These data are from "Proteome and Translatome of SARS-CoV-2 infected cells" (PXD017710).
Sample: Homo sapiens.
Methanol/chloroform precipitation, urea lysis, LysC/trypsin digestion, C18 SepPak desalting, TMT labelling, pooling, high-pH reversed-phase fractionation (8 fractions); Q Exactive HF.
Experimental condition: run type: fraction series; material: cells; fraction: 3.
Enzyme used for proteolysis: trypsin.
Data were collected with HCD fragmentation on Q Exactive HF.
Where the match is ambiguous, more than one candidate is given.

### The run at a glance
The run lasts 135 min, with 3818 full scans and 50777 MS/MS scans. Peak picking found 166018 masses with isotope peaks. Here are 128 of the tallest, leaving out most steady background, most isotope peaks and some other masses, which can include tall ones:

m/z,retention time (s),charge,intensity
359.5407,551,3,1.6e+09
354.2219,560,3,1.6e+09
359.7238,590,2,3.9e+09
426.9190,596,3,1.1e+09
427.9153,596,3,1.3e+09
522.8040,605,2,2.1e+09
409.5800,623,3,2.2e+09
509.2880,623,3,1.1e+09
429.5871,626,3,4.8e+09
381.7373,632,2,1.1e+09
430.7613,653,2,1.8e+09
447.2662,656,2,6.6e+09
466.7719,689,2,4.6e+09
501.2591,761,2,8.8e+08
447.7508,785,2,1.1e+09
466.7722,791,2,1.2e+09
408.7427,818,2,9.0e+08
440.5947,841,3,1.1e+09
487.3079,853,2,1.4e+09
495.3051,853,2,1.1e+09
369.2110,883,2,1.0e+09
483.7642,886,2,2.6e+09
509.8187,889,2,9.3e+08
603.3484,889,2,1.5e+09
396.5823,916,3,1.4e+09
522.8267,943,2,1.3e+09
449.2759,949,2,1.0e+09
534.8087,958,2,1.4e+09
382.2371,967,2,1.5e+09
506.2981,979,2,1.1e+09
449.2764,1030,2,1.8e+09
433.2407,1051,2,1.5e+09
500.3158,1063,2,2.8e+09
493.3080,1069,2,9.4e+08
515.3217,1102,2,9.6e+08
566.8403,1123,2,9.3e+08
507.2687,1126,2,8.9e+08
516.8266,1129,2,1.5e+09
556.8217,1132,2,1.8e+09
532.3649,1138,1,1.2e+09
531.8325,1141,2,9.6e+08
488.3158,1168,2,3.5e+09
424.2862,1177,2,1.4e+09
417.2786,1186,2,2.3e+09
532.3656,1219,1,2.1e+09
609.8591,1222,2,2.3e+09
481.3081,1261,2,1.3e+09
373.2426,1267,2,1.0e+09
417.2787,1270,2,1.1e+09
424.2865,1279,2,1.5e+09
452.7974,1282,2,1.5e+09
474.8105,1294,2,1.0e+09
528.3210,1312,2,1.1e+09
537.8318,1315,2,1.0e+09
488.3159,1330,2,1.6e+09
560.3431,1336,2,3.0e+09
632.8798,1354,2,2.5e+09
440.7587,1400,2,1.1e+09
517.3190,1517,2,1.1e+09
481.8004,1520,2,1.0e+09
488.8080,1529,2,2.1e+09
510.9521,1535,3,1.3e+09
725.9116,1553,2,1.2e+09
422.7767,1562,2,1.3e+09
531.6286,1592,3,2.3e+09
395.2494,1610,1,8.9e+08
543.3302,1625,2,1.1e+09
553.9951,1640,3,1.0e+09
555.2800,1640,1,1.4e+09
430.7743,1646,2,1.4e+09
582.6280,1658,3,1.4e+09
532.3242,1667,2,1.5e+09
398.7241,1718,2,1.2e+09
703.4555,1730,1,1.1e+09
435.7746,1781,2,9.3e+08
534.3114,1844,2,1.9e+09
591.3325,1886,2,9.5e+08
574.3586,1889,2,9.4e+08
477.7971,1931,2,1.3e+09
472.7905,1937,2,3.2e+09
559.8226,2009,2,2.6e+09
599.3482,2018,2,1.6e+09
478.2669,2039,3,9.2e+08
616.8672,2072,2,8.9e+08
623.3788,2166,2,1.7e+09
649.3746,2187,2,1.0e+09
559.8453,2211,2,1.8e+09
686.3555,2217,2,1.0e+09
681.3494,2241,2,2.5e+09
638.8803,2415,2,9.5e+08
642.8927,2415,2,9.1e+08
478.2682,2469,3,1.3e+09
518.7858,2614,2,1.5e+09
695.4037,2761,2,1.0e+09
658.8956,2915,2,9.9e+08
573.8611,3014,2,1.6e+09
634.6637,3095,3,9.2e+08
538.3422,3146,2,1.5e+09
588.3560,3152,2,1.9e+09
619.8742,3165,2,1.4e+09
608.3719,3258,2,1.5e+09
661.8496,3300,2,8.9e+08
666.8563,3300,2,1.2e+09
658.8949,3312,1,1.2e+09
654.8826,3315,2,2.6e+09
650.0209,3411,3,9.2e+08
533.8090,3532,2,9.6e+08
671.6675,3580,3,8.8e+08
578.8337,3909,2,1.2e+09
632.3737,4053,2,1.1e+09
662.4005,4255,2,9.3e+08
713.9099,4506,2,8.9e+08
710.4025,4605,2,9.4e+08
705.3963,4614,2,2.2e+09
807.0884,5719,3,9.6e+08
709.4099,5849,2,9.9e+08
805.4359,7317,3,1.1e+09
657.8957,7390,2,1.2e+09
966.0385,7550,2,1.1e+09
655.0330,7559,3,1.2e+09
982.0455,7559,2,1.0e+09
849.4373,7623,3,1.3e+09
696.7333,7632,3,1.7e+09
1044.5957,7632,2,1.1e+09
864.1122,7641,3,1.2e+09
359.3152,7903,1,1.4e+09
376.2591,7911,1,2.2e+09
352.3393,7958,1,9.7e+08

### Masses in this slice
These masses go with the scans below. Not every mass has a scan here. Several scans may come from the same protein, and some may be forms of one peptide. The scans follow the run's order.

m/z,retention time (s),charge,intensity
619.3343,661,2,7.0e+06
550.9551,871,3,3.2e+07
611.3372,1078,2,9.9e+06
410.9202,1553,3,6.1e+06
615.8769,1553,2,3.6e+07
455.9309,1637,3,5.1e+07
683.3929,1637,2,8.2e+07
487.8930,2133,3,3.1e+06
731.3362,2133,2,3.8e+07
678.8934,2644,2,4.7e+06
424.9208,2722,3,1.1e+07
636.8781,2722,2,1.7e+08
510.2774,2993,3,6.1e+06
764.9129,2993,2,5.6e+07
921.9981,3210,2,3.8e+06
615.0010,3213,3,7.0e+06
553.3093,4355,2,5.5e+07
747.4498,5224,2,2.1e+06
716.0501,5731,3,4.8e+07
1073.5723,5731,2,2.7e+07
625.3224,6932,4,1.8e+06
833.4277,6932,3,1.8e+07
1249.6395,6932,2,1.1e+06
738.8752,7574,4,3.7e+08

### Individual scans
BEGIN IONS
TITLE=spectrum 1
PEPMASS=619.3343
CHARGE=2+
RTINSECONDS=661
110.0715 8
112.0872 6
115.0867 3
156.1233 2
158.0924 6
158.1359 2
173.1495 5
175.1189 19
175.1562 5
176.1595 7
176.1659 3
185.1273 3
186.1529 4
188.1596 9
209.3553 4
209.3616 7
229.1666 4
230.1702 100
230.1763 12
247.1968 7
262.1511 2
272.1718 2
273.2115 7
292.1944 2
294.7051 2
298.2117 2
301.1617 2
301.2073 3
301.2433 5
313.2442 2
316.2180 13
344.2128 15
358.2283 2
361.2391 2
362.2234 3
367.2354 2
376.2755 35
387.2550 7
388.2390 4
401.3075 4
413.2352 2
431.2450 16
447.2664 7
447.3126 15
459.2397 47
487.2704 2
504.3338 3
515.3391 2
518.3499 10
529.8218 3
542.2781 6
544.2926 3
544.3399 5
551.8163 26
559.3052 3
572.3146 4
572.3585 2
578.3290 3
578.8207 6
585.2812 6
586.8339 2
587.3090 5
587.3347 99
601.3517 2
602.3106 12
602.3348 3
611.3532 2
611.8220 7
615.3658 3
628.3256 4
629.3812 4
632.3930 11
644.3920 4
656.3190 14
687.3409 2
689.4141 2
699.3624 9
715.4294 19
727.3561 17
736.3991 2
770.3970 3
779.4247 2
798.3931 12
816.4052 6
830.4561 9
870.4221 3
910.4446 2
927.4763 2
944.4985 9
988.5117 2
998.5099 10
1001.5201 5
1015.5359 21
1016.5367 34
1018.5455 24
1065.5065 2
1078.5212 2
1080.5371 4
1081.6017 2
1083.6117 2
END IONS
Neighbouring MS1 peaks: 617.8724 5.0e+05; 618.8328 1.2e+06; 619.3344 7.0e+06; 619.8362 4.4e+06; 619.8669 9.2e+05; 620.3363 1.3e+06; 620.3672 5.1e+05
Fragment ions:
376.2755 y1 +K[TMT6plex]
447.3126 y2 +A
518.3499 y3 +A
632.3930 y4 +N
779.4247 y5 +M[Oxidation]
344.2128 b1 +[TMT6plex]-N
459.2397 b2 +D
615.3658 y4-17
715.4294 y5-64
830.4561 y6-64
542.2781 b3-64
656.3190 b4-64
727.3561 b5-64
798.3931 b6-64
316.2180 a1
431.2450 a2
587.3347 precursor-64^2
230.1702 intact tag
Candidates: {"[TMT6plex]-NDM[Oxidation]NAAK[TMT6plex]": "99%"}

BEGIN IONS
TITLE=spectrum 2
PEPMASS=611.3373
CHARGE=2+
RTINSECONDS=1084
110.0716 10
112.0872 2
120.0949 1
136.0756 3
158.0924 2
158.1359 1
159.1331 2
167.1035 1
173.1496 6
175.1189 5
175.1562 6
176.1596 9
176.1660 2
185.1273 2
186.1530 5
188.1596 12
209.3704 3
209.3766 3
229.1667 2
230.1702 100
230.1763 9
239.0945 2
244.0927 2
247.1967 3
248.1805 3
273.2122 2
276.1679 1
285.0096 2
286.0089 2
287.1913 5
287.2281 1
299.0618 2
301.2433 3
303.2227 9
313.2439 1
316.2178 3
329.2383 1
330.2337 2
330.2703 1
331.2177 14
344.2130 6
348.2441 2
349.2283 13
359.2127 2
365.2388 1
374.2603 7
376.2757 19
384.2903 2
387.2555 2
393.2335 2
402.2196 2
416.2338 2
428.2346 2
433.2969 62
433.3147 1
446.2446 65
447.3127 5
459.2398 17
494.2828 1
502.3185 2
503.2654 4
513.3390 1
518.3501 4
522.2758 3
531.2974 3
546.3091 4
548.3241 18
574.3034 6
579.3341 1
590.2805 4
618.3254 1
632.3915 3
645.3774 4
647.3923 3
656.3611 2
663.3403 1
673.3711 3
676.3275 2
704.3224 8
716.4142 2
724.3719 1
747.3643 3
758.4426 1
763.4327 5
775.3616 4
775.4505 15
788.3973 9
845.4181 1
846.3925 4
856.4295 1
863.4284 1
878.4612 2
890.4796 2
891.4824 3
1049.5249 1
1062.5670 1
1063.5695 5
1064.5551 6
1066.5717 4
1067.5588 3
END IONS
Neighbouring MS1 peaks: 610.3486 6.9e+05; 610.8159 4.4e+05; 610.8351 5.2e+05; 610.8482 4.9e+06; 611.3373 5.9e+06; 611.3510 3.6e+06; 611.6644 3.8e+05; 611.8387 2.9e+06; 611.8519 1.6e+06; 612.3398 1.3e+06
Against scan 1, this peptide measures about 15.99 Da lighter. Shared peaks include scan 1's b1, b2, y1, y2, y3 and y4. Moved by the same mass: scan 1's y5 to 763.4327.
Fragment ions:
376.2757 y1 +K[TMT6plex]
447.3127 y2 +A
518.3501 y3 +A
632.3915 y4 +N
763.4327 y5 +M
878.4612 y6 +D
344.2130 b1 +[TMT6plex]-N
459.2398 b2 +D
590.2805 b3 +M
704.3224 b4 +N
775.3616 b5 +A
846.3925 b6 +A
316.2178 a1
676.3275 a4
747.3643 a5
230.1702 intact tag
Candidates: {"[TMT6plex]-NDMNAAK[TMT6plex]": "90%"}

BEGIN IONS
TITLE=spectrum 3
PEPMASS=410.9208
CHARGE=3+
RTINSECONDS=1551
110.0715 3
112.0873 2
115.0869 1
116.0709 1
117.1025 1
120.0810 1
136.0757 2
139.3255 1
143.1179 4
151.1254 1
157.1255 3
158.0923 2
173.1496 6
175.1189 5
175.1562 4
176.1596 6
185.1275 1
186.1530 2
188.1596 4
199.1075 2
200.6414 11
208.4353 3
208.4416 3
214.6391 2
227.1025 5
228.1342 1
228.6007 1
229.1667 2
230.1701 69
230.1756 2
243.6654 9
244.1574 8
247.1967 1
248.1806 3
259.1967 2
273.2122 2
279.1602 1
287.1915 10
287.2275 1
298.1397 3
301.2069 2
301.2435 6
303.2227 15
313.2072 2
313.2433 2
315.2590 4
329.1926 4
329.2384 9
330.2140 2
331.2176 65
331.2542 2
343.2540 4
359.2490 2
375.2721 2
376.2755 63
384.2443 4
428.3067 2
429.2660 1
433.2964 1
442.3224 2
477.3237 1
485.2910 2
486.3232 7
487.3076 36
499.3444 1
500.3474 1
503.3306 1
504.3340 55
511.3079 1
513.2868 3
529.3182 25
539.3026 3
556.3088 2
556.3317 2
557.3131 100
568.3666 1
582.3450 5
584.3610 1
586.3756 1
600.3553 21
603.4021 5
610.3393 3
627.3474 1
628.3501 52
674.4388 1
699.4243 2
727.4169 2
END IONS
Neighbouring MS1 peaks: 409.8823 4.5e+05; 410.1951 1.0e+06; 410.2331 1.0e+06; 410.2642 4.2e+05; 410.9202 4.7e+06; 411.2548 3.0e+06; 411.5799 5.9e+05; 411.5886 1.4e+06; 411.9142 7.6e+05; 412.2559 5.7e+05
Fragment ions:
376.2755 y1 +K[TMT6plex]
504.3340 y2 +Q
603.4021 y3 +V
674.4388 y4 +A
331.2176 b1 +[TMT6plex]-T
557.3131 b3 +PE
628.3501 b4 +A
727.4169 b5 +V
359.2490 y1-17
486.3232 y2-18
487.3076 y2-17
244.1574 y2-17^2
586.3756 y3-17
539.3026 b3-18
610.3393 b4-18
303.2227 a1
529.3182 a3
600.3553 a4
699.4243 a5
199.1075 int(PE-28)
227.1025 int(PE)
228.1342 int(VQ)
298.1397 int(PEA)
230.1701 intact tag
Candidates: {"[TMT6plex]-TPEAVQK[TMT6plex]": "99%"}

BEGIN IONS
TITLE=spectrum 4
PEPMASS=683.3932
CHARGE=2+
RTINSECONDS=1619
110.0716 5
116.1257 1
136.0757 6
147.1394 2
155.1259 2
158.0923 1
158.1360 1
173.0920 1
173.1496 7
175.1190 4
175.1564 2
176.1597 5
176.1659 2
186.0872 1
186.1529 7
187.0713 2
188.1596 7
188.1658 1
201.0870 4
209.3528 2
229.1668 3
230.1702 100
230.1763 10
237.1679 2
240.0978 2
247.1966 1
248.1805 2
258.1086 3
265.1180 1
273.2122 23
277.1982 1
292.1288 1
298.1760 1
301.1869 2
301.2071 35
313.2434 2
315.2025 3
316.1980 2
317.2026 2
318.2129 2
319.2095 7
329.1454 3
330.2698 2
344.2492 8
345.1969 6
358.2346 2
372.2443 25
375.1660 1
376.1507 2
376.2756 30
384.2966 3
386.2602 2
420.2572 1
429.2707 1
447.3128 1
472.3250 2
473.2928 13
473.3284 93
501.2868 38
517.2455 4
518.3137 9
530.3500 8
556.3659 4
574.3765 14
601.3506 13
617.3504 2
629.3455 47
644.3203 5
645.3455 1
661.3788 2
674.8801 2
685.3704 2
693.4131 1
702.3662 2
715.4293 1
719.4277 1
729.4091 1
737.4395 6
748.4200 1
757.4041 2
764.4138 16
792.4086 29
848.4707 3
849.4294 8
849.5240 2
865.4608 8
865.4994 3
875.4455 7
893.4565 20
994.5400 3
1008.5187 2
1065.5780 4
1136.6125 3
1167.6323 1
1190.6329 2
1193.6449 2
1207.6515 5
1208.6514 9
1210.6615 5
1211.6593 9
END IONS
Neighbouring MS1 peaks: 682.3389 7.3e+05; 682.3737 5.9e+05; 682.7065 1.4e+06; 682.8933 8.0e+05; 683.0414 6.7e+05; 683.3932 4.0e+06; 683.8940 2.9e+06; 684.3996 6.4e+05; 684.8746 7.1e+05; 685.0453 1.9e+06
Fragment ions:
376.2756 y1 +K[TMT6plex]
473.3284 y2 +P
574.3765 y3 +T
737.4395 y4 +Y
865.4994 y5 +Q
994.5400 y6 +E
1065.5780 y7 +A
301.2071 b1 +[TMT6plex]-A
372.2443 b2 +A
501.2868 b3 +E
629.3455 b4 +Q
792.4086 b5 +Y
893.4565 b6 +T
556.3659 y3-18
719.4277 y4-18
848.4707 y5-17
875.4455 b6-18
273.2122 a1
344.2492 a2
473.2928 a3
601.3506 a4
764.4138 a5
865.4608 a6
674.8801 precursor-17^2
173.0920 int(AE-28)
201.0870 int(AE)
240.0978 int(EQ-18)
258.1086 int(EQ)
265.1180 int(YT)
292.1288 int(QY)
329.1454 int(AEQ)
136.0757 Y immonium
230.1702 intact tag
Candidates: {"[TMT6plex]-AAEQYTPK[TMT6plex]": "99%"}

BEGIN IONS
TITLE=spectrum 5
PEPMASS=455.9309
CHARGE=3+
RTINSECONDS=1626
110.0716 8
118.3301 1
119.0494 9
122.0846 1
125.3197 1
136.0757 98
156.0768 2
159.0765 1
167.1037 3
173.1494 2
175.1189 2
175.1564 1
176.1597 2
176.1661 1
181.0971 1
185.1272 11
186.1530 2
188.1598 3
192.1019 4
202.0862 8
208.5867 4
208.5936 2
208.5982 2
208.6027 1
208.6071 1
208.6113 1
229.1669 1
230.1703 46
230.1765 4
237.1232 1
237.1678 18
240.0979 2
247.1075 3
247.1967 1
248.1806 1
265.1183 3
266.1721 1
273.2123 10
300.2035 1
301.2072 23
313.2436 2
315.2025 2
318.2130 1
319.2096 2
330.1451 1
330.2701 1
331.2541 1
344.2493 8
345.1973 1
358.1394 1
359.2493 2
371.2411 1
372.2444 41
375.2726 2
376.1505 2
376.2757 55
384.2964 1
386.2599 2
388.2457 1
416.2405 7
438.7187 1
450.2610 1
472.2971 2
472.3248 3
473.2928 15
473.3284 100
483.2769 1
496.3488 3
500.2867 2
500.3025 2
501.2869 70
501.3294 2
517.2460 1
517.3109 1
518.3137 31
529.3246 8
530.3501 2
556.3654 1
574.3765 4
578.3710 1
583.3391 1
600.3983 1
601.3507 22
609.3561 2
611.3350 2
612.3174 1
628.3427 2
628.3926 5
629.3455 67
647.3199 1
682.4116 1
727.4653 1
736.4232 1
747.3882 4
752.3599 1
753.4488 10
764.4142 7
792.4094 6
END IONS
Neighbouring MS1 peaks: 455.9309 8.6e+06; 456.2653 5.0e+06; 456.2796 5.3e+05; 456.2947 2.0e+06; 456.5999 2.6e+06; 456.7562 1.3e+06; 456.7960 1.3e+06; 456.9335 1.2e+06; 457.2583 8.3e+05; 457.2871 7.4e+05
The same neutral mass as scan 4, in a different charge state and at about the same time. Recurring here: that scan's b1, b2, b3, b4, b5, y1, y2 and y3.
Fragment ions:
376.2757 y1 +K[TMT6plex]
473.3284 y2 +P
237.1678 y2^2
574.3765 y3 +T
301.2072 b1 +[TMT6plex]-A
372.2444 b2 +A
501.2869 b3 +E
629.3455 b4 +Q
792.4094 b5 +Y
359.2493 y1-17
556.3654 y3-18
483.2769 b3-18
611.3350 b4-18
612.3174 b4-17
273.2123 a1
344.2493 a2
473.2928 a3
601.3507 a4
764.4142 a5
237.1232 int(YT-28)
247.1075 int(YT-18)
265.1183 int(YT)
136.0757 Y immonium
230.1703 intact tag
Candidates: {"[TMT6plex]-AAEQYTPK[TMT6plex]": "99%"}

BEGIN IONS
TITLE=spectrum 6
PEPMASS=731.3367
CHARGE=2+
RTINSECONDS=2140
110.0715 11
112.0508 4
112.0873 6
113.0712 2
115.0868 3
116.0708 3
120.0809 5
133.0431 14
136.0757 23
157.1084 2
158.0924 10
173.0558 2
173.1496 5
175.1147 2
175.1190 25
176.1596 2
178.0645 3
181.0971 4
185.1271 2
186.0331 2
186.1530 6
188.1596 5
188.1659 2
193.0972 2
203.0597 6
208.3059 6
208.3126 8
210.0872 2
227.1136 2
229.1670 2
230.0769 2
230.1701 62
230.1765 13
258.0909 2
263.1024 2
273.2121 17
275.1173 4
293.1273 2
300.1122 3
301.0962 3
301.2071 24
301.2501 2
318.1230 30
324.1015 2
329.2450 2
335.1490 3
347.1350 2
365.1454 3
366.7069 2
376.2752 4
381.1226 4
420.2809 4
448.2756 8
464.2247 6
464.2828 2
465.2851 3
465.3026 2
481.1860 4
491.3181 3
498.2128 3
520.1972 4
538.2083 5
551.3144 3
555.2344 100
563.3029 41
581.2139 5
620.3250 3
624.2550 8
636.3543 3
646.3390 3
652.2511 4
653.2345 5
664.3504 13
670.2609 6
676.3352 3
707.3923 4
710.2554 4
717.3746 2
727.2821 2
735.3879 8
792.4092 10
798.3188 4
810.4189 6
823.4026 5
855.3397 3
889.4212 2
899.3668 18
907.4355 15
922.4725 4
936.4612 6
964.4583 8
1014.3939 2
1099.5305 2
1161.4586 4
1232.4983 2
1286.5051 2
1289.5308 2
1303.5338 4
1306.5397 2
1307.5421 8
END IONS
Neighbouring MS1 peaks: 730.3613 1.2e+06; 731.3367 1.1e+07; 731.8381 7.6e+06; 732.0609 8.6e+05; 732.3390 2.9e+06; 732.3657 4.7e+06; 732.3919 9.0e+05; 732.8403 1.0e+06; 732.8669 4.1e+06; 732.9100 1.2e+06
Fragment ions:
175.1190 y1 +R
335.1490 y2 +C[Carbamidomethyl]
498.2128 y3 +Y
555.2344 y4 +G
670.2609 y5 +N[Deamidated]
727.2821 y6 +G
798.3188 y7 +A
899.3668 y8 +T
1014.3939 y9 +D
1161.4586 y10 +F
301.2071 b1 +[TMT6plex]-A
448.2756 b2 +F
563.3029 b3 +D
664.3504 b4 +T
735.3879 b5 +A
792.4092 b6 +G
907.4355 b7 +N[Deamidated]
964.4583 b8 +G
157.1084 y1-18
158.0924 y1-17
318.1230 y2-17
481.1860 y3-17
538.2083 y4-17
653.2345 y5-17
710.2554 y6-17
646.3390 b4-18
717.3746 b5-18
889.4212 b7-18
273.2121 a1
420.2809 a2
636.3543 a4
707.3923 a5
936.4612 a8
173.0558 int(GN[Deamidated])
230.0769 int(GN[Deamidated]G)
263.1024 int(FD)
324.1015 int(YC[Carbamidomethyl])
381.1226 int(GYC[Carbamidomethyl])
112.0873 R-17 immonium
120.0809 F immonium
133.0431 C(cam) immonium
136.0757 Y immonium
230.1701 intact tag
Candidates: {"[TMT6plex]-AFDTAGN[Deamidated]GYC[Carbamidomethyl]R": "99%"}

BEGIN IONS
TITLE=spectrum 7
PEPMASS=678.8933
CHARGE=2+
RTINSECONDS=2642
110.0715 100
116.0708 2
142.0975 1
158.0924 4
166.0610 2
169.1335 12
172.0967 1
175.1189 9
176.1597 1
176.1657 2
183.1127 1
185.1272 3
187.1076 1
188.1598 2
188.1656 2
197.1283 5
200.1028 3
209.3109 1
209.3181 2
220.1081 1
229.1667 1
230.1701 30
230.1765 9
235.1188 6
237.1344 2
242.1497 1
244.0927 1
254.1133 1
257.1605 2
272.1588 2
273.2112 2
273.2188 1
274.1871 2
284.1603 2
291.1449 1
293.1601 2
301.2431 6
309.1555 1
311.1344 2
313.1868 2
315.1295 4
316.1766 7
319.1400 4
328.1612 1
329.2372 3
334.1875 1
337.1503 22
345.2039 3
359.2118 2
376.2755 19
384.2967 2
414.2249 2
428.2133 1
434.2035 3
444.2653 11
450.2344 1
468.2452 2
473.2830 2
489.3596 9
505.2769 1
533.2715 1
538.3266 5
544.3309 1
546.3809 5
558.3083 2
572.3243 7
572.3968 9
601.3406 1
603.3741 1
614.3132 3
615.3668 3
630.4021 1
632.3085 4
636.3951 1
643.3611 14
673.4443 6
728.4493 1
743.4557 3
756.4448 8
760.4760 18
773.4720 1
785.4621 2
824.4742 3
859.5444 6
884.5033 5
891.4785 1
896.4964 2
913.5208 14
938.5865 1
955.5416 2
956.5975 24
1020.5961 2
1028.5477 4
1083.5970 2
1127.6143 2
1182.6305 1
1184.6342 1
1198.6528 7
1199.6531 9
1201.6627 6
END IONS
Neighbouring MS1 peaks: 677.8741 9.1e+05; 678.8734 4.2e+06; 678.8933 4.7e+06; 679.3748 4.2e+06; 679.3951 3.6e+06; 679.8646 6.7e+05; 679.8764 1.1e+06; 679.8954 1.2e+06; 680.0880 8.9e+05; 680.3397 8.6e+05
Fragment ions:
175.1189 y1 +R
274.1871 y2 +V
473.2830 y4 +AQ
601.3406 y5 +Q
785.4621 y7 +AI
913.5208 y8 +Q
1028.5477 y9 +D
329.2372 b1 +[TMT6plex]-V
444.2653 b2 +D
572.3243 b3 +Q
643.3611 b4 +A
756.4448 b5 +I
884.5033 b6 +Q
955.5416 b7 +A
1083.5970 b8 +Q
158.0924 y1-17
257.1605 y2-17
896.4964 y8-17
301.2431 a1
544.3309 a3
615.3668 a4
728.4493 a5
230.1701 intact tag
Candidates: {"[TMT6plex]-VDQAIQAQVR": "99%"}

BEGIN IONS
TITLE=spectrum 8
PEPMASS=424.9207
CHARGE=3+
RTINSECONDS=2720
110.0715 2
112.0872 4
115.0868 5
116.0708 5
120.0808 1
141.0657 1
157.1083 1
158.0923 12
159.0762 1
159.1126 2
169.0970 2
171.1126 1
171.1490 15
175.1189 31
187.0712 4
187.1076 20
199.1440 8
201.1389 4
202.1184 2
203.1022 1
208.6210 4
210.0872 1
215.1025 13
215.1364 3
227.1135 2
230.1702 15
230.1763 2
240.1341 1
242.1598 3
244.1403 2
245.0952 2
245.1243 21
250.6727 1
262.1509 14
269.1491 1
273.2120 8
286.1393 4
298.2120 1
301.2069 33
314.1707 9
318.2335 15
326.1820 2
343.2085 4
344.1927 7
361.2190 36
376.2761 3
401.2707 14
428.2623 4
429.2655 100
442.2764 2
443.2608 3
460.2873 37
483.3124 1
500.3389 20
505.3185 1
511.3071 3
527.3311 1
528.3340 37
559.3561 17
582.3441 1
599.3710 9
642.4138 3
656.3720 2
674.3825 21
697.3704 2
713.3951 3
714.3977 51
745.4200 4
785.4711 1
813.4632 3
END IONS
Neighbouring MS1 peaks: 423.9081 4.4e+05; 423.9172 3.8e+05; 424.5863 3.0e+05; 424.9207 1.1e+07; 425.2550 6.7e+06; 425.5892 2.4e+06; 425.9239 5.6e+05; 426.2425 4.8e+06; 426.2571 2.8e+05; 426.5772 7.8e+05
Fragment ions:
175.1189 y1 +R
262.1509 y2 +S
361.2190 y3 +V
460.2873 y4 +V
559.3561 y5 +V
674.3825 y6 +D
745.4200 y7 +A
301.2069 b1 +[TMT6plex]-A
429.2655 b2 +Q
528.3340 b3 +V
599.3710 b4 +A
714.3977 b5 +D
813.4632 b6 +V
157.1083 y1-18
158.0923 y1-17
244.1403 y2-18
245.1243 y2-17
343.2085 y3-18
344.1927 y3-17
442.2764 y4-18
443.2608 y4-17
656.3720 y6-18
511.3071 b3-17
582.3441 b4-17
697.3704 b5-17
273.2120 a1
401.2707 a2
500.3389 a3
785.4711 a6
159.0762 int(AD-28)
159.1126 int(VS-28)
169.0970 int(VS-18)
171.1126 int(VA)
171.1490 int(VV-28)
187.0712 int(AD)
187.1076 int(VS)
199.1440 int(VV)
215.1025 int(DV)
286.1393 int(VAD)
298.2120 int(VVV)
314.1707 int(DVV)
112.0872 R-17 immonium
230.1702 intact tag
Candidates: {"[TMT6plex]-AQVADVVVSR": "99%"}

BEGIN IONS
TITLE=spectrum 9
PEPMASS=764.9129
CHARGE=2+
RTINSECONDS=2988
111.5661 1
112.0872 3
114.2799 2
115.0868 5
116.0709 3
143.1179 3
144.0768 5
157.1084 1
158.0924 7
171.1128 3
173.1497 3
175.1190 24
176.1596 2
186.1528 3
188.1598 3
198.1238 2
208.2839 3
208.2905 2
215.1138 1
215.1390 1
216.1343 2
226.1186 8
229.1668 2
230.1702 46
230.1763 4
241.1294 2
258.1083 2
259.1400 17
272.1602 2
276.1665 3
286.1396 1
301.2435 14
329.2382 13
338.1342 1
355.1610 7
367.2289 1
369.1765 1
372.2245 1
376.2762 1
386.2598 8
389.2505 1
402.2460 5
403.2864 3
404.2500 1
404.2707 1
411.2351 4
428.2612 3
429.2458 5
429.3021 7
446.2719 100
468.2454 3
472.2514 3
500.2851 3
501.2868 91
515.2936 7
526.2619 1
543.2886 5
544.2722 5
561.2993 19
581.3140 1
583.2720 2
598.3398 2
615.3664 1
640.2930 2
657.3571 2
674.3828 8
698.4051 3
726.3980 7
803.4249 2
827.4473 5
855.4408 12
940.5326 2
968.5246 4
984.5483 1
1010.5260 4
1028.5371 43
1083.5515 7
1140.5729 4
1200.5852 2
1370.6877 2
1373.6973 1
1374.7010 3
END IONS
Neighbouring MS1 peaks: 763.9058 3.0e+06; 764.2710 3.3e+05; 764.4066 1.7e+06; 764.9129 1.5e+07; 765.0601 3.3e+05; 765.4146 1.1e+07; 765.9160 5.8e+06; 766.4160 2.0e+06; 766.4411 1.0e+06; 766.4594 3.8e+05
Fragment ions:
175.1190 y1 +R
276.1665 y2 +T
389.2505 y3 +I
446.2719 y4 +G
561.2993 y5 +N[Deamidated]
674.3828 y6 +L
803.4249 y7 +E
1028.5371 y9 +PQ
1200.5852 y11 +GD
329.2382 b1 +[TMT6plex]-V
386.2598 b2 +G
501.2868 b3 +D
598.3398 b4 +P
726.3980 b5 +Q
855.4408 b6 +E
968.5246 b7 +L
1083.5515 b8 +N[Deamidated]
1140.5729 b9 +G
157.1084 y1-18
158.0924 y1-17
259.1400 y2-17
372.2245 y3-17
428.2612 y4-18
429.2458 y4-17
543.2886 y5-18
544.2722 y5-17
657.3571 y6-17
1010.5260 y9-18
301.2435 a1
698.4051 a5
827.4473 a6
940.5326 a7
143.1179 int(GI-28)
171.1128 int(GI)
198.1238 int(PQ-28)
215.1390 int(IT)
226.1186 int(PQ)
258.1083 int(QE)
272.1602 int(GIT)
286.1396 int(LN[Deamidated]G)
355.1610 int(PQE)
468.2454 int(PQEL)
583.2720 int(PQELN[Deamidated])
640.2930 int(PQELN[Deamidated]G)
112.0872 R-17 immonium
230.1702 intact tag
Candidates: {"[TMT6plex]-VGDPQELN[Deamidated]GITR": "99%"}

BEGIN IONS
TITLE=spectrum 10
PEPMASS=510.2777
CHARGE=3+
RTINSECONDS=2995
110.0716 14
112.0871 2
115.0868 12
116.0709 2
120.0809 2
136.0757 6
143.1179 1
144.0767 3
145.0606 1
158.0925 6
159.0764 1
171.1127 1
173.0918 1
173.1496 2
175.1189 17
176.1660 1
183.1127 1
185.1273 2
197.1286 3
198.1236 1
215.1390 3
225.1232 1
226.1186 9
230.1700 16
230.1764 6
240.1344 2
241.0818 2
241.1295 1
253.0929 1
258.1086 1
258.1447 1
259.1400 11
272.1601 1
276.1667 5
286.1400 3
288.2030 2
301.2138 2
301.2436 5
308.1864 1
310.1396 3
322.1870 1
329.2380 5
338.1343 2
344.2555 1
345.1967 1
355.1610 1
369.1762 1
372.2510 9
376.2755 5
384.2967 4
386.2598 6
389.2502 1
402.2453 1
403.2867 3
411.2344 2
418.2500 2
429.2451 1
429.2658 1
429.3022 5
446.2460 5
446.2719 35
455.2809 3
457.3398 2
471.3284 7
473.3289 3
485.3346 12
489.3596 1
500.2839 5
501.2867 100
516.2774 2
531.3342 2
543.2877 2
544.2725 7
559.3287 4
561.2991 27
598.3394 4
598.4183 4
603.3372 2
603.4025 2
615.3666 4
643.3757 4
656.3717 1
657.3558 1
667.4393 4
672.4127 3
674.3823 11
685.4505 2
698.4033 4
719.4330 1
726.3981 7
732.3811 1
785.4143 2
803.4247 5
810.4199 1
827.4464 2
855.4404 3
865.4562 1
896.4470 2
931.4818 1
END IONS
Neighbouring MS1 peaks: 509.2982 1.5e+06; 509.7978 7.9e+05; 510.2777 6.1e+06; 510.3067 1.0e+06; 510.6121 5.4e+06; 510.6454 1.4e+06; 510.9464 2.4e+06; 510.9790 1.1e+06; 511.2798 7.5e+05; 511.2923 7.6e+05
Same neutral mass as scan 9, in a different charge state and at about the same time. Recurring here: that scan's b6, y1, y2, y3, y4, y5, y6 and y7.
Fragment ions:
175.1189 y1 +R
276.1667 y2 +T
389.2502 y3 +I
446.2719 y4 +G
561.2991 y5 +N[Deamidated]
674.3823 y6 +L
803.4247 y7 +E
931.4818 y8 +Q
329.2380 b1 +[TMT6plex]-V
386.2598 b2 +G
501.2867 b3 +D
598.3394 b4 +P
726.3981 b5 +Q
855.4404 b6 +E
158.0925 y1-17
259.1400 y2-17
429.2451 y4-17
543.2877 y5-18
544.2725 y5-17
656.3717 y6-18
657.3558 y6-17
785.4143 y7-18
301.2436 a1
698.4033 a5
827.4464 a6
143.1179 int(GI-28)
171.1127 int(GI)
197.1286 int(IT-18)
198.1236 int(PQ-28)
215.1390 int(IT)
226.1186 int(PQ)
258.1086 int(QE)
272.1601 int(GIT)
286.1400 int(LN[Deamidated]G)
355.1610 int(PQE)
112.0871 R-17 immonium
230.1700 intact tag
Candidates: {"[TMT6plex]-VGDPQELN[Deamidated]GITR": "99%"}

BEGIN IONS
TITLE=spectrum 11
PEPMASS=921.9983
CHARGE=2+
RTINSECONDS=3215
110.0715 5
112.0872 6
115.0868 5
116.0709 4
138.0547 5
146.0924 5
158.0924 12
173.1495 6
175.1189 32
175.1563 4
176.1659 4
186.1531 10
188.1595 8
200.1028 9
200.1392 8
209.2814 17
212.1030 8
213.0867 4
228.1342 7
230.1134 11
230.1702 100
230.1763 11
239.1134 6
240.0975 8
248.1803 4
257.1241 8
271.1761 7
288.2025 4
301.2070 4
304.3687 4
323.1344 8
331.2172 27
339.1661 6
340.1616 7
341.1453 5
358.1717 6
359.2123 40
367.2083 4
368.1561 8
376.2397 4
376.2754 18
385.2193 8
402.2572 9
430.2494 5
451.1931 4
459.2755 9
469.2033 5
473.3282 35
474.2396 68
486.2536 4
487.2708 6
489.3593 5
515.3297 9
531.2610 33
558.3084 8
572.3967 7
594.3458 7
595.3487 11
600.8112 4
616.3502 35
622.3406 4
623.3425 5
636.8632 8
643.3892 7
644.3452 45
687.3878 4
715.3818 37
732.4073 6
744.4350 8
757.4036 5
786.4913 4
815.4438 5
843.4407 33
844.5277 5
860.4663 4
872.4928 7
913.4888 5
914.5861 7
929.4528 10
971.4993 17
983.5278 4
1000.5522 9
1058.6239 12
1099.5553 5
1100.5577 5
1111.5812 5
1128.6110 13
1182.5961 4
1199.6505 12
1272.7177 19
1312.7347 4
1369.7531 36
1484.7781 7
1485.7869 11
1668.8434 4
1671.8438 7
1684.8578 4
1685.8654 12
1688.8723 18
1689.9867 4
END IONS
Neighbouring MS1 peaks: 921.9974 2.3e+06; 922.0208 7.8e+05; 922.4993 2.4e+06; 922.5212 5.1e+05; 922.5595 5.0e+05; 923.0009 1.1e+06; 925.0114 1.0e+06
Fragment ions:
175.1189 y1 +R
288.2025 y2 +L
515.3297 y4 +LN
643.3892 y5 +Q
744.4350 y6 +T
872.4928 y7 +Q
1000.5522 y8 +Q
1128.6110 y9 +Q
1199.6505 y10 +A
1312.7347 y11 +L
1369.7531 y12 +G
1484.7781 y13 +D
359.2123 b1 +[TMT6plex]-E
474.2396 b2 +D
531.2610 b3 +G
644.3452 b4 +L
715.3818 b5 +A
843.4407 b6 +Q
971.4993 b7 +Q
1099.5553 b8 +Q
158.0924 y1-17
271.1761 y2-17
385.2193 y3-17
983.5278 y8-17
1111.5812 y9-17
1182.5961 b9-18
331.2172 a1
616.3502 a4
687.3878 a5
815.4438 a6
913.4888 precursor-17^2
200.1028 int(AQ)
200.1392 int(LN-28)
212.1030 int(QT-18)
228.1342 int(LN)
230.1134 int(QT)
257.1241 int(QQ)
340.1616 int(QQT-18)
358.1717 int(QQT)
112.0872 R-17 immonium
230.1702 intact tag
1100.5577 b8 M+1
1485.7869 y13 M+1
Candidates: {"[TMT6plex]-EDGLAQQQTQLNLR": "99%"}

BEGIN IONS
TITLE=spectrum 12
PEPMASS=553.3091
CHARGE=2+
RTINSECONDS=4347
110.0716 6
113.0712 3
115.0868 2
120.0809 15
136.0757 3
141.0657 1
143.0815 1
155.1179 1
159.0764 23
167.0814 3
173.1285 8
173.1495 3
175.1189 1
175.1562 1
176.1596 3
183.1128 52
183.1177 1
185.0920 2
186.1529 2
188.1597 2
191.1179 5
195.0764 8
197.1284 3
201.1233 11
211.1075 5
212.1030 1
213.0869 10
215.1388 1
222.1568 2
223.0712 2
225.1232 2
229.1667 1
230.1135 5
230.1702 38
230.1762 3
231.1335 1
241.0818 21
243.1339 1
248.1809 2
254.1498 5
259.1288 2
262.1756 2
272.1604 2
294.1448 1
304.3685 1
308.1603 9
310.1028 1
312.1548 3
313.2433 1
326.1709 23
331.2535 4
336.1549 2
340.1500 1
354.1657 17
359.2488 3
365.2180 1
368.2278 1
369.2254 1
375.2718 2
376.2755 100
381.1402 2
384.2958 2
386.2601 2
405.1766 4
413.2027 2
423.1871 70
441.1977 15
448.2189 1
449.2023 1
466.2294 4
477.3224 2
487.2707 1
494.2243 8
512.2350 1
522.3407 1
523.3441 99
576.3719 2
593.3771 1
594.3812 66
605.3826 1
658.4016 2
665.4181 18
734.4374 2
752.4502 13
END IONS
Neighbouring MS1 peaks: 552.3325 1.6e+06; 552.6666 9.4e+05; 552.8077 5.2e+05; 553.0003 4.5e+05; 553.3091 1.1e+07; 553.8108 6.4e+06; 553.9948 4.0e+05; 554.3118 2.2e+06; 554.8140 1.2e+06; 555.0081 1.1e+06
Fragment ions: no ion series assigned
Candidates: not identified

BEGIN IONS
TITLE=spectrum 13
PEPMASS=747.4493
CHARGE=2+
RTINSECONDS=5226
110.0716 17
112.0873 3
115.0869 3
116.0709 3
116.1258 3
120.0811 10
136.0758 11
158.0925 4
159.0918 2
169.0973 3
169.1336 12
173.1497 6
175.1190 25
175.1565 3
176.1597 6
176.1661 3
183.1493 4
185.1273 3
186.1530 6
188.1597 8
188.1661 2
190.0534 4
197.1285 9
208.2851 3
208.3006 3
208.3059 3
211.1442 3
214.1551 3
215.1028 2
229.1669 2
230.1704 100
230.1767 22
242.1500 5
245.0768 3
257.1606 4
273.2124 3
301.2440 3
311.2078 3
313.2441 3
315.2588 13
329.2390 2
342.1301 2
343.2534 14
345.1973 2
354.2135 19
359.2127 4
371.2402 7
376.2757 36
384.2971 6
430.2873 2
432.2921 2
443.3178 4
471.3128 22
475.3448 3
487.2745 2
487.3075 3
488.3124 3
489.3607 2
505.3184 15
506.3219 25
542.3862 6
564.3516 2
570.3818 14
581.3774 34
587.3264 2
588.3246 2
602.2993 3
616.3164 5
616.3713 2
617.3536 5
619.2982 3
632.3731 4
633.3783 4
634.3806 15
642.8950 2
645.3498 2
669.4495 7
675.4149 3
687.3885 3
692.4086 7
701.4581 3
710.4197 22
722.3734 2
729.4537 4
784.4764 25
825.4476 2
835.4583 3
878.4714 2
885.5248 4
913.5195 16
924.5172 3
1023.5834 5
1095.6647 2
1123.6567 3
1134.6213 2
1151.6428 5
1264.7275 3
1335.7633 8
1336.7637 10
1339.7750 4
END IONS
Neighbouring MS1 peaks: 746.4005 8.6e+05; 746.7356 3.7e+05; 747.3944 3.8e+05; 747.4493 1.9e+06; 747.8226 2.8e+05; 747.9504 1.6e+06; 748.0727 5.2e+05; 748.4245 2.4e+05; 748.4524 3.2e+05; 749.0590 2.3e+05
Fragment ions:
175.1190 y1 +R
371.2402 y3 +PV
581.3774 y5 +PL
710.4197 y6 +Q[Deamidated]
825.4476 y7 +D
924.5172 y8 +V
1023.5834 y9 +V
1151.6428 y10 +Q
343.2534 b1 +[TMT6plex]-L
471.3128 b2 +Q
570.3818 b3 +V
669.4495 b4 +V
784.4764 b5 +D
913.5195 b6 +Q[Deamidated]
1123.6567 b8 +PL
158.0925 y1-17
257.1606 y2-17
354.2135 y3-17
564.3516 y5-17
1134.6213 y10-17
315.2588 a1
443.3178 a2
542.3862 a3
885.5248 a6
1095.6647 a8
342.1301 int(DQ[Deamidated]P)
112.0873 R-17 immonium
230.1704 intact tag
Candidates: {"[TMT6plex]-LQVVDQ[Deamidated]PLPVR": "99%"}

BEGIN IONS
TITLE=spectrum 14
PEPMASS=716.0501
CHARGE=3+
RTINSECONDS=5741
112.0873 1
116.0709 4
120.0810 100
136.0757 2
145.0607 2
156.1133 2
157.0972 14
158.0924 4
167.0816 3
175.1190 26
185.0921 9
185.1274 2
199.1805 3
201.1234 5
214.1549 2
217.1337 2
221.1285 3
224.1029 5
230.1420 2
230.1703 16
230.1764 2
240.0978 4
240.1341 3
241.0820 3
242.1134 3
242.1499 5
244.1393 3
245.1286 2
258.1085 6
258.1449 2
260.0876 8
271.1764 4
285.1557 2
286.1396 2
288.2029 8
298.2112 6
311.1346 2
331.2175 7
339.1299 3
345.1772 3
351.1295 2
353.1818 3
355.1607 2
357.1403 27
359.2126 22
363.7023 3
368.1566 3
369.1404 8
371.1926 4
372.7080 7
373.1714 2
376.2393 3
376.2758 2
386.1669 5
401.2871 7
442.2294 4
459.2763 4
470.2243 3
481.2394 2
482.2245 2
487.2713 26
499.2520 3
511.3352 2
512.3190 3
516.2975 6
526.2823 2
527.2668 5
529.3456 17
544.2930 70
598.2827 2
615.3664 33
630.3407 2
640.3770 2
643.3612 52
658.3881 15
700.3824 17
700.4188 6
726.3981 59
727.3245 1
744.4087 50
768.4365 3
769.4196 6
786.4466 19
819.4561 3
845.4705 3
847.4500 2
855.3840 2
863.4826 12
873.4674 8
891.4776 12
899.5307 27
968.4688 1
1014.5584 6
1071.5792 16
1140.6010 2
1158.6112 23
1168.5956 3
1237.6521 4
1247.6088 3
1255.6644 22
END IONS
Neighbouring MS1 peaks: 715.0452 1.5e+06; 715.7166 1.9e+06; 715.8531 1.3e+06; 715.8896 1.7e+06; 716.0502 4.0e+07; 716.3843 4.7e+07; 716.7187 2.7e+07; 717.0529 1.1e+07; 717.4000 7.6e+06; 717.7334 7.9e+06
Fragment ions:
175.1190 y1 +R
288.2029 y2 +I
401.2871 y3 +L
529.3456 y4 +Q
658.3881 y5 +E
786.4466 y6 +Q
899.5307 y7 +I
1014.5584 y8 +D
1071.5792 y9 +G
1158.6112 y10 +S
1255.6644 y11 +P
359.2126 b1 +[TMT6plex]-E
487.2713 b2 +Q
544.2930 b3 +G
643.3612 b4 +V
744.4087 b5 +T
891.4776 b6 +F
1247.6088 b10
158.0924 y1-17
271.1764 y2-17
511.3352 y4-18
512.3190 y4-17
640.3770 y5-18
768.4365 y6-18
769.4196 y6-17
1140.6010 y10-18
1237.6521 y11-18
526.2823 b3-18
527.2668 b3-17
726.3981 b5-18
873.4674 b6-18
331.2175 a1
459.2763 a2
516.2975 a3
615.3664 a4
863.4826 a6
145.0607 int(SG)
157.0972 int(GV)
167.0816 int(PS-18)
185.0921 int(PS)
201.1234 int(VT)
214.1549 int(IQ-28)
217.1337 int(FP-28)
224.1029 int(PSG-18)
240.0978 int(QE-18)
240.1341 int(GVT-18)
242.1134 int(PSG)
242.1499 int(IQ)
245.1286 int(FP)
258.1085 int(QE)
258.1449 int(GVT)
260.0876 int(SGD)
285.1557 int(QGV)
286.1396 int(GDI)
353.1818 int(IQE-18)
357.1403 int(PSGD)
368.1566 int(QEQ-18)
371.1926 int(IQE)
373.1714 int(SGDI)
386.1669 int(QEQ)
470.2243 int(PSGDI)
499.2520 int(IQEQ)
598.2827 int(PSGDIQ)
112.0873 R-17 immonium
120.0810 F immonium
230.1703 intact tag
Candidates: {"[TMT6plex]-EQGVTFPSGDIQEQLIR": "99%"}

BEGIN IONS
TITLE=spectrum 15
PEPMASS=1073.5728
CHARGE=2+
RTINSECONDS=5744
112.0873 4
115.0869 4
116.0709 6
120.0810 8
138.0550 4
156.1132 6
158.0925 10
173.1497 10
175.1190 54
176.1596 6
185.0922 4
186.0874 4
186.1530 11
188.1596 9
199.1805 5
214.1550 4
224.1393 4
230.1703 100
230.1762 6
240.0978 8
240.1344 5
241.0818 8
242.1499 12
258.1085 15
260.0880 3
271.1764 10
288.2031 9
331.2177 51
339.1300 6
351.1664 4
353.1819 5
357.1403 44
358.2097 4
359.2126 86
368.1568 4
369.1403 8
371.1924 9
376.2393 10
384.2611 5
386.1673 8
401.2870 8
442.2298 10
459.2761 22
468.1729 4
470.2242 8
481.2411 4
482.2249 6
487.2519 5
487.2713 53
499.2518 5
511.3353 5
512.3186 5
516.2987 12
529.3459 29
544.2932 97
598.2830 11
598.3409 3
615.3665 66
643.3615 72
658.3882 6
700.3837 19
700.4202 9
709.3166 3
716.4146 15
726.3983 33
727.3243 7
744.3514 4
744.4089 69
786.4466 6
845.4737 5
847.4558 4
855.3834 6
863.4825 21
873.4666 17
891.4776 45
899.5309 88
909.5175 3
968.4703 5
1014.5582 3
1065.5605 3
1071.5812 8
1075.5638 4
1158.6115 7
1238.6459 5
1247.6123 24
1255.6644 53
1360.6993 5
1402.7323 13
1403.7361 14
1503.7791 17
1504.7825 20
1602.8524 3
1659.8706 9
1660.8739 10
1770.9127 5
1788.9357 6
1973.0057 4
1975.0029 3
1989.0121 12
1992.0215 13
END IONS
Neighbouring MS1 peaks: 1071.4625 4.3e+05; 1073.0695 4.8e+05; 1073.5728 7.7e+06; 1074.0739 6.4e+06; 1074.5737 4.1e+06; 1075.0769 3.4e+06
Same neutral mass as scan 14, in a different charge state and at about the same time. Recurring here: scan 14's y4, y5, y6, y7, y8, y9, y10 and y11.
Fragment ions:
175.1190 y1 +R
288.2031 y2 +I
401.2870 y3 +L
529.3459 y4 +Q
658.3882 y5 +E
786.4466 y6 +Q
899.5309 y7 +I
1014.5582 y8 +D
1071.5812 y9 +G
1158.6115 y10 +S
1255.6644 y11 +P
1402.7323 y12 +F
1503.7791 y13 +T
1602.8524 y14 +V
1659.8706 y15 +G
359.2126 b1 +[TMT6plex]-E
487.2713 b2 +Q
544.2932 b3 +G
643.3615 b4 +V
744.4089 b5 +T
891.4776 b6 +F
1075.5638 b8 +PS
1247.6123 b10 +GD
1360.6993 b11 +I
158.0925 y1-17
271.1764 y2-17
384.2611 y3-17
511.3353 y4-18
512.3186 y4-17
1238.6459 y11-17
1770.9127 y16-17
726.3983 b5-18
873.4666 b6-18
331.2177 a1
459.2761 a2
516.2987 a3
615.3665 a4
716.4146 a5
863.4825 a6
185.0922 int(PS)
186.0874 int(QG)
214.1550 int(IQ-28)
240.0978 int(QE-18)
242.1499 int(IQ)
258.1085 int(QE)
260.0880 int(SGD)
353.1819 int(IQE-18)
357.1403 int(PSGD)
368.1568 int(QEQ-18)
371.1924 int(IQE)
386.1673 int(QEQ)
470.2242 int(PSGDI)
499.2518 int(IQEQ)
598.2830 int(PSGDIQ)
112.0873 R-17 immonium
120.0810 F immonium
230.1703 intact tag
1403.7361 y12 M+1
1504.7825 y13 M+1
1660.8739 y15 M+1
Candidates: {"[TMT6plex]-EQGVTFPSGDIQEQLIR": "99%"}

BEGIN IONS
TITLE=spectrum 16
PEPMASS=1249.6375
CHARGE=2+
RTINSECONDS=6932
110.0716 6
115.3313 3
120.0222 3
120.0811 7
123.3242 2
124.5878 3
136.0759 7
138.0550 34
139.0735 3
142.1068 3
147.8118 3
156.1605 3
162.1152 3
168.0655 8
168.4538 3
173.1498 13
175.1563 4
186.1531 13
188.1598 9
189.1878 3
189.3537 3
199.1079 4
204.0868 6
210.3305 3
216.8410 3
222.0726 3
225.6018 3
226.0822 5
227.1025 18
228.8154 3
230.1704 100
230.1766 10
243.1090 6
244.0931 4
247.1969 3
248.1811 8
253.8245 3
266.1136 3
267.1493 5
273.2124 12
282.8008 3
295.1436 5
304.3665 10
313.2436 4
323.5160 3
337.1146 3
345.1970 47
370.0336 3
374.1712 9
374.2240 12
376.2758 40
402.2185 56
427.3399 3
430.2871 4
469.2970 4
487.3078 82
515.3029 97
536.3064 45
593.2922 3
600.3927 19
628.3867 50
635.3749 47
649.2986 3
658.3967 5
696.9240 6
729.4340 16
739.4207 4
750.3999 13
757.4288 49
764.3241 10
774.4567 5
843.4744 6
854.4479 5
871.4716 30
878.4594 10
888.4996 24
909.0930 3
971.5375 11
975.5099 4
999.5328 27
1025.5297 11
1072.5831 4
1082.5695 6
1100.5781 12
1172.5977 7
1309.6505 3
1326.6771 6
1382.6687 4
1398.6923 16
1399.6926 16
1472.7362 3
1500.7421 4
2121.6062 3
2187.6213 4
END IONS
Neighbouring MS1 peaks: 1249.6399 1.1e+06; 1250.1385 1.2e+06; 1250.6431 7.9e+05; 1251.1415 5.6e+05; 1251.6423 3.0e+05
Fragment ions:
376.2758 y1 +K[TMT6plex]
536.3064 y2 +C[Carbamidomethyl]
635.3749 y3 +V
750.3999 y4 +D
878.4594 y5 +Q
1025.5297 y6 +F
1172.5977 y7 +F
1398.6923 y9 +PE
345.1970 b1 +[TMT6plex]-D
402.2185 b2 +G
515.3029 b3 +L
628.3867 b4 +L
757.4288 b5 +E
871.4716 b6 +N
999.5328 b7 +Q
1100.5781 b8 +T
1326.6771 b10 +PE
739.4207 b5-18
854.4479 b6-17
1082.5695 b8-18
1309.6505 b10-17
374.2240 a2
487.3078 a3
600.3927 a4
729.4340 a5
843.4744 a6
971.5375 a7
1072.5831 a8
199.1079 int(TP)
226.0822 int(EN-18)
227.1025 int(PE)
243.1090 int(NQ)
244.0931 int(EN)
267.1493 int(FF-28)
295.1436 int(FF)
374.1712 int(PEF)
649.2986 int(PEFFQ)
764.3241 int(PEFFQD)
120.0811 F immonium
230.1704 intact tag
1399.6926 y9 M+1
Candidates: {"[TMT6plex]-DGLLENQTPEFFQDVC[Carbamidomethyl]K[TMT6plex]": "99%"}

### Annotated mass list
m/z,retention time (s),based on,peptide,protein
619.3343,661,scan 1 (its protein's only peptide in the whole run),[TMT6plex]-NDM[Oxidation]NAAK[TMT6plex],LRRC1 (rests on one peptide)
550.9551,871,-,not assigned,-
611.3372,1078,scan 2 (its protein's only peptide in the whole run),[TMT6plex]-NDMNAAK[TMT6plex],LRRC1 (rests on one peptide)
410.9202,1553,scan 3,[TMT6plex]-TPEAVQK[TMT6plex],FASN
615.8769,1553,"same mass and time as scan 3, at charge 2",[TMT6plex]-TPEAVQK[TMT6plex],FASN
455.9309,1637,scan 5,[TMT6plex]-AAEQYTPK[TMT6plex],FASN
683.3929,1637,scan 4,[TMT6plex]-AAEQYTPK[TMT6plex],FASN
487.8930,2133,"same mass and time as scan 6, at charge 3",[TMT6plex]-AFDTAGN[Deamidated]GYC[Carbamidomethyl]R,FASN
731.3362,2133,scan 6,[TMT6plex]-AFDTAGN[Deamidated]GYC[Carbamidomethyl]R,FASN
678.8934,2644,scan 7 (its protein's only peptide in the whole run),[TMT6plex]-VDQAIQAQVR,SDCBP2 (rests on one peptide)
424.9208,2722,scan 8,[TMT6plex]-AQVADVVVSR,FASN
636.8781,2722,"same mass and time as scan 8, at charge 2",[TMT6plex]-AQVADVVVSR,FASN
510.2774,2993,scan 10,[TMT6plex]-VGDPQELN[Deamidated]GITR,FASN
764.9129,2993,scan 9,[TMT6plex]-VGDPQELN[Deamidated]GITR,FASN
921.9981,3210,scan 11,[TMT6plex]-EDGLAQQQTQLNLR,FASN
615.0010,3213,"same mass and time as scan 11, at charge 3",[TMT6plex]-EDGLAQQQTQLNLR,FASN
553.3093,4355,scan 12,not assigned,-
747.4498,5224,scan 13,[TMT6plex]-LQVVDQ[Deamidated]PLPVR,FASN
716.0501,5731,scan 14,[TMT6plex]-EQGVTFPSGDIQEQLIR,FASN
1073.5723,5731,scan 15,[TMT6plex]-EQGVTFPSGDIQEQLIR,FASN
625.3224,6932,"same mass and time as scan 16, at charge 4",[TMT6plex]-DGLLENQTPEFFQDVC[Carbamidomethyl]K[TMT6plex],FASN
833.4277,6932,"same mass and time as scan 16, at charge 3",[TMT6plex]-DGLLENQTPEFFQDVC[Carbamidomethyl]K[TMT6plex],FASN
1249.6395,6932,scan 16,[TMT6plex]-DGLLENQTPEFFQDVC[Carbamidomethyl]K[TMT6plex],FASN
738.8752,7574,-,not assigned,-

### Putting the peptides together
- Scans 3, 4, 5, 6, 8, 9, 10, 11, 13, 14, 15 and 16: 9 peptides of Fatty acid synthase (FASN, P49327). These scans cover residues 214-224, 258-274, 299-310, 374-384, 430-436, 1073-1082, 1977-1993, 2207-2220 and 2429-2436 of its 2511 residues.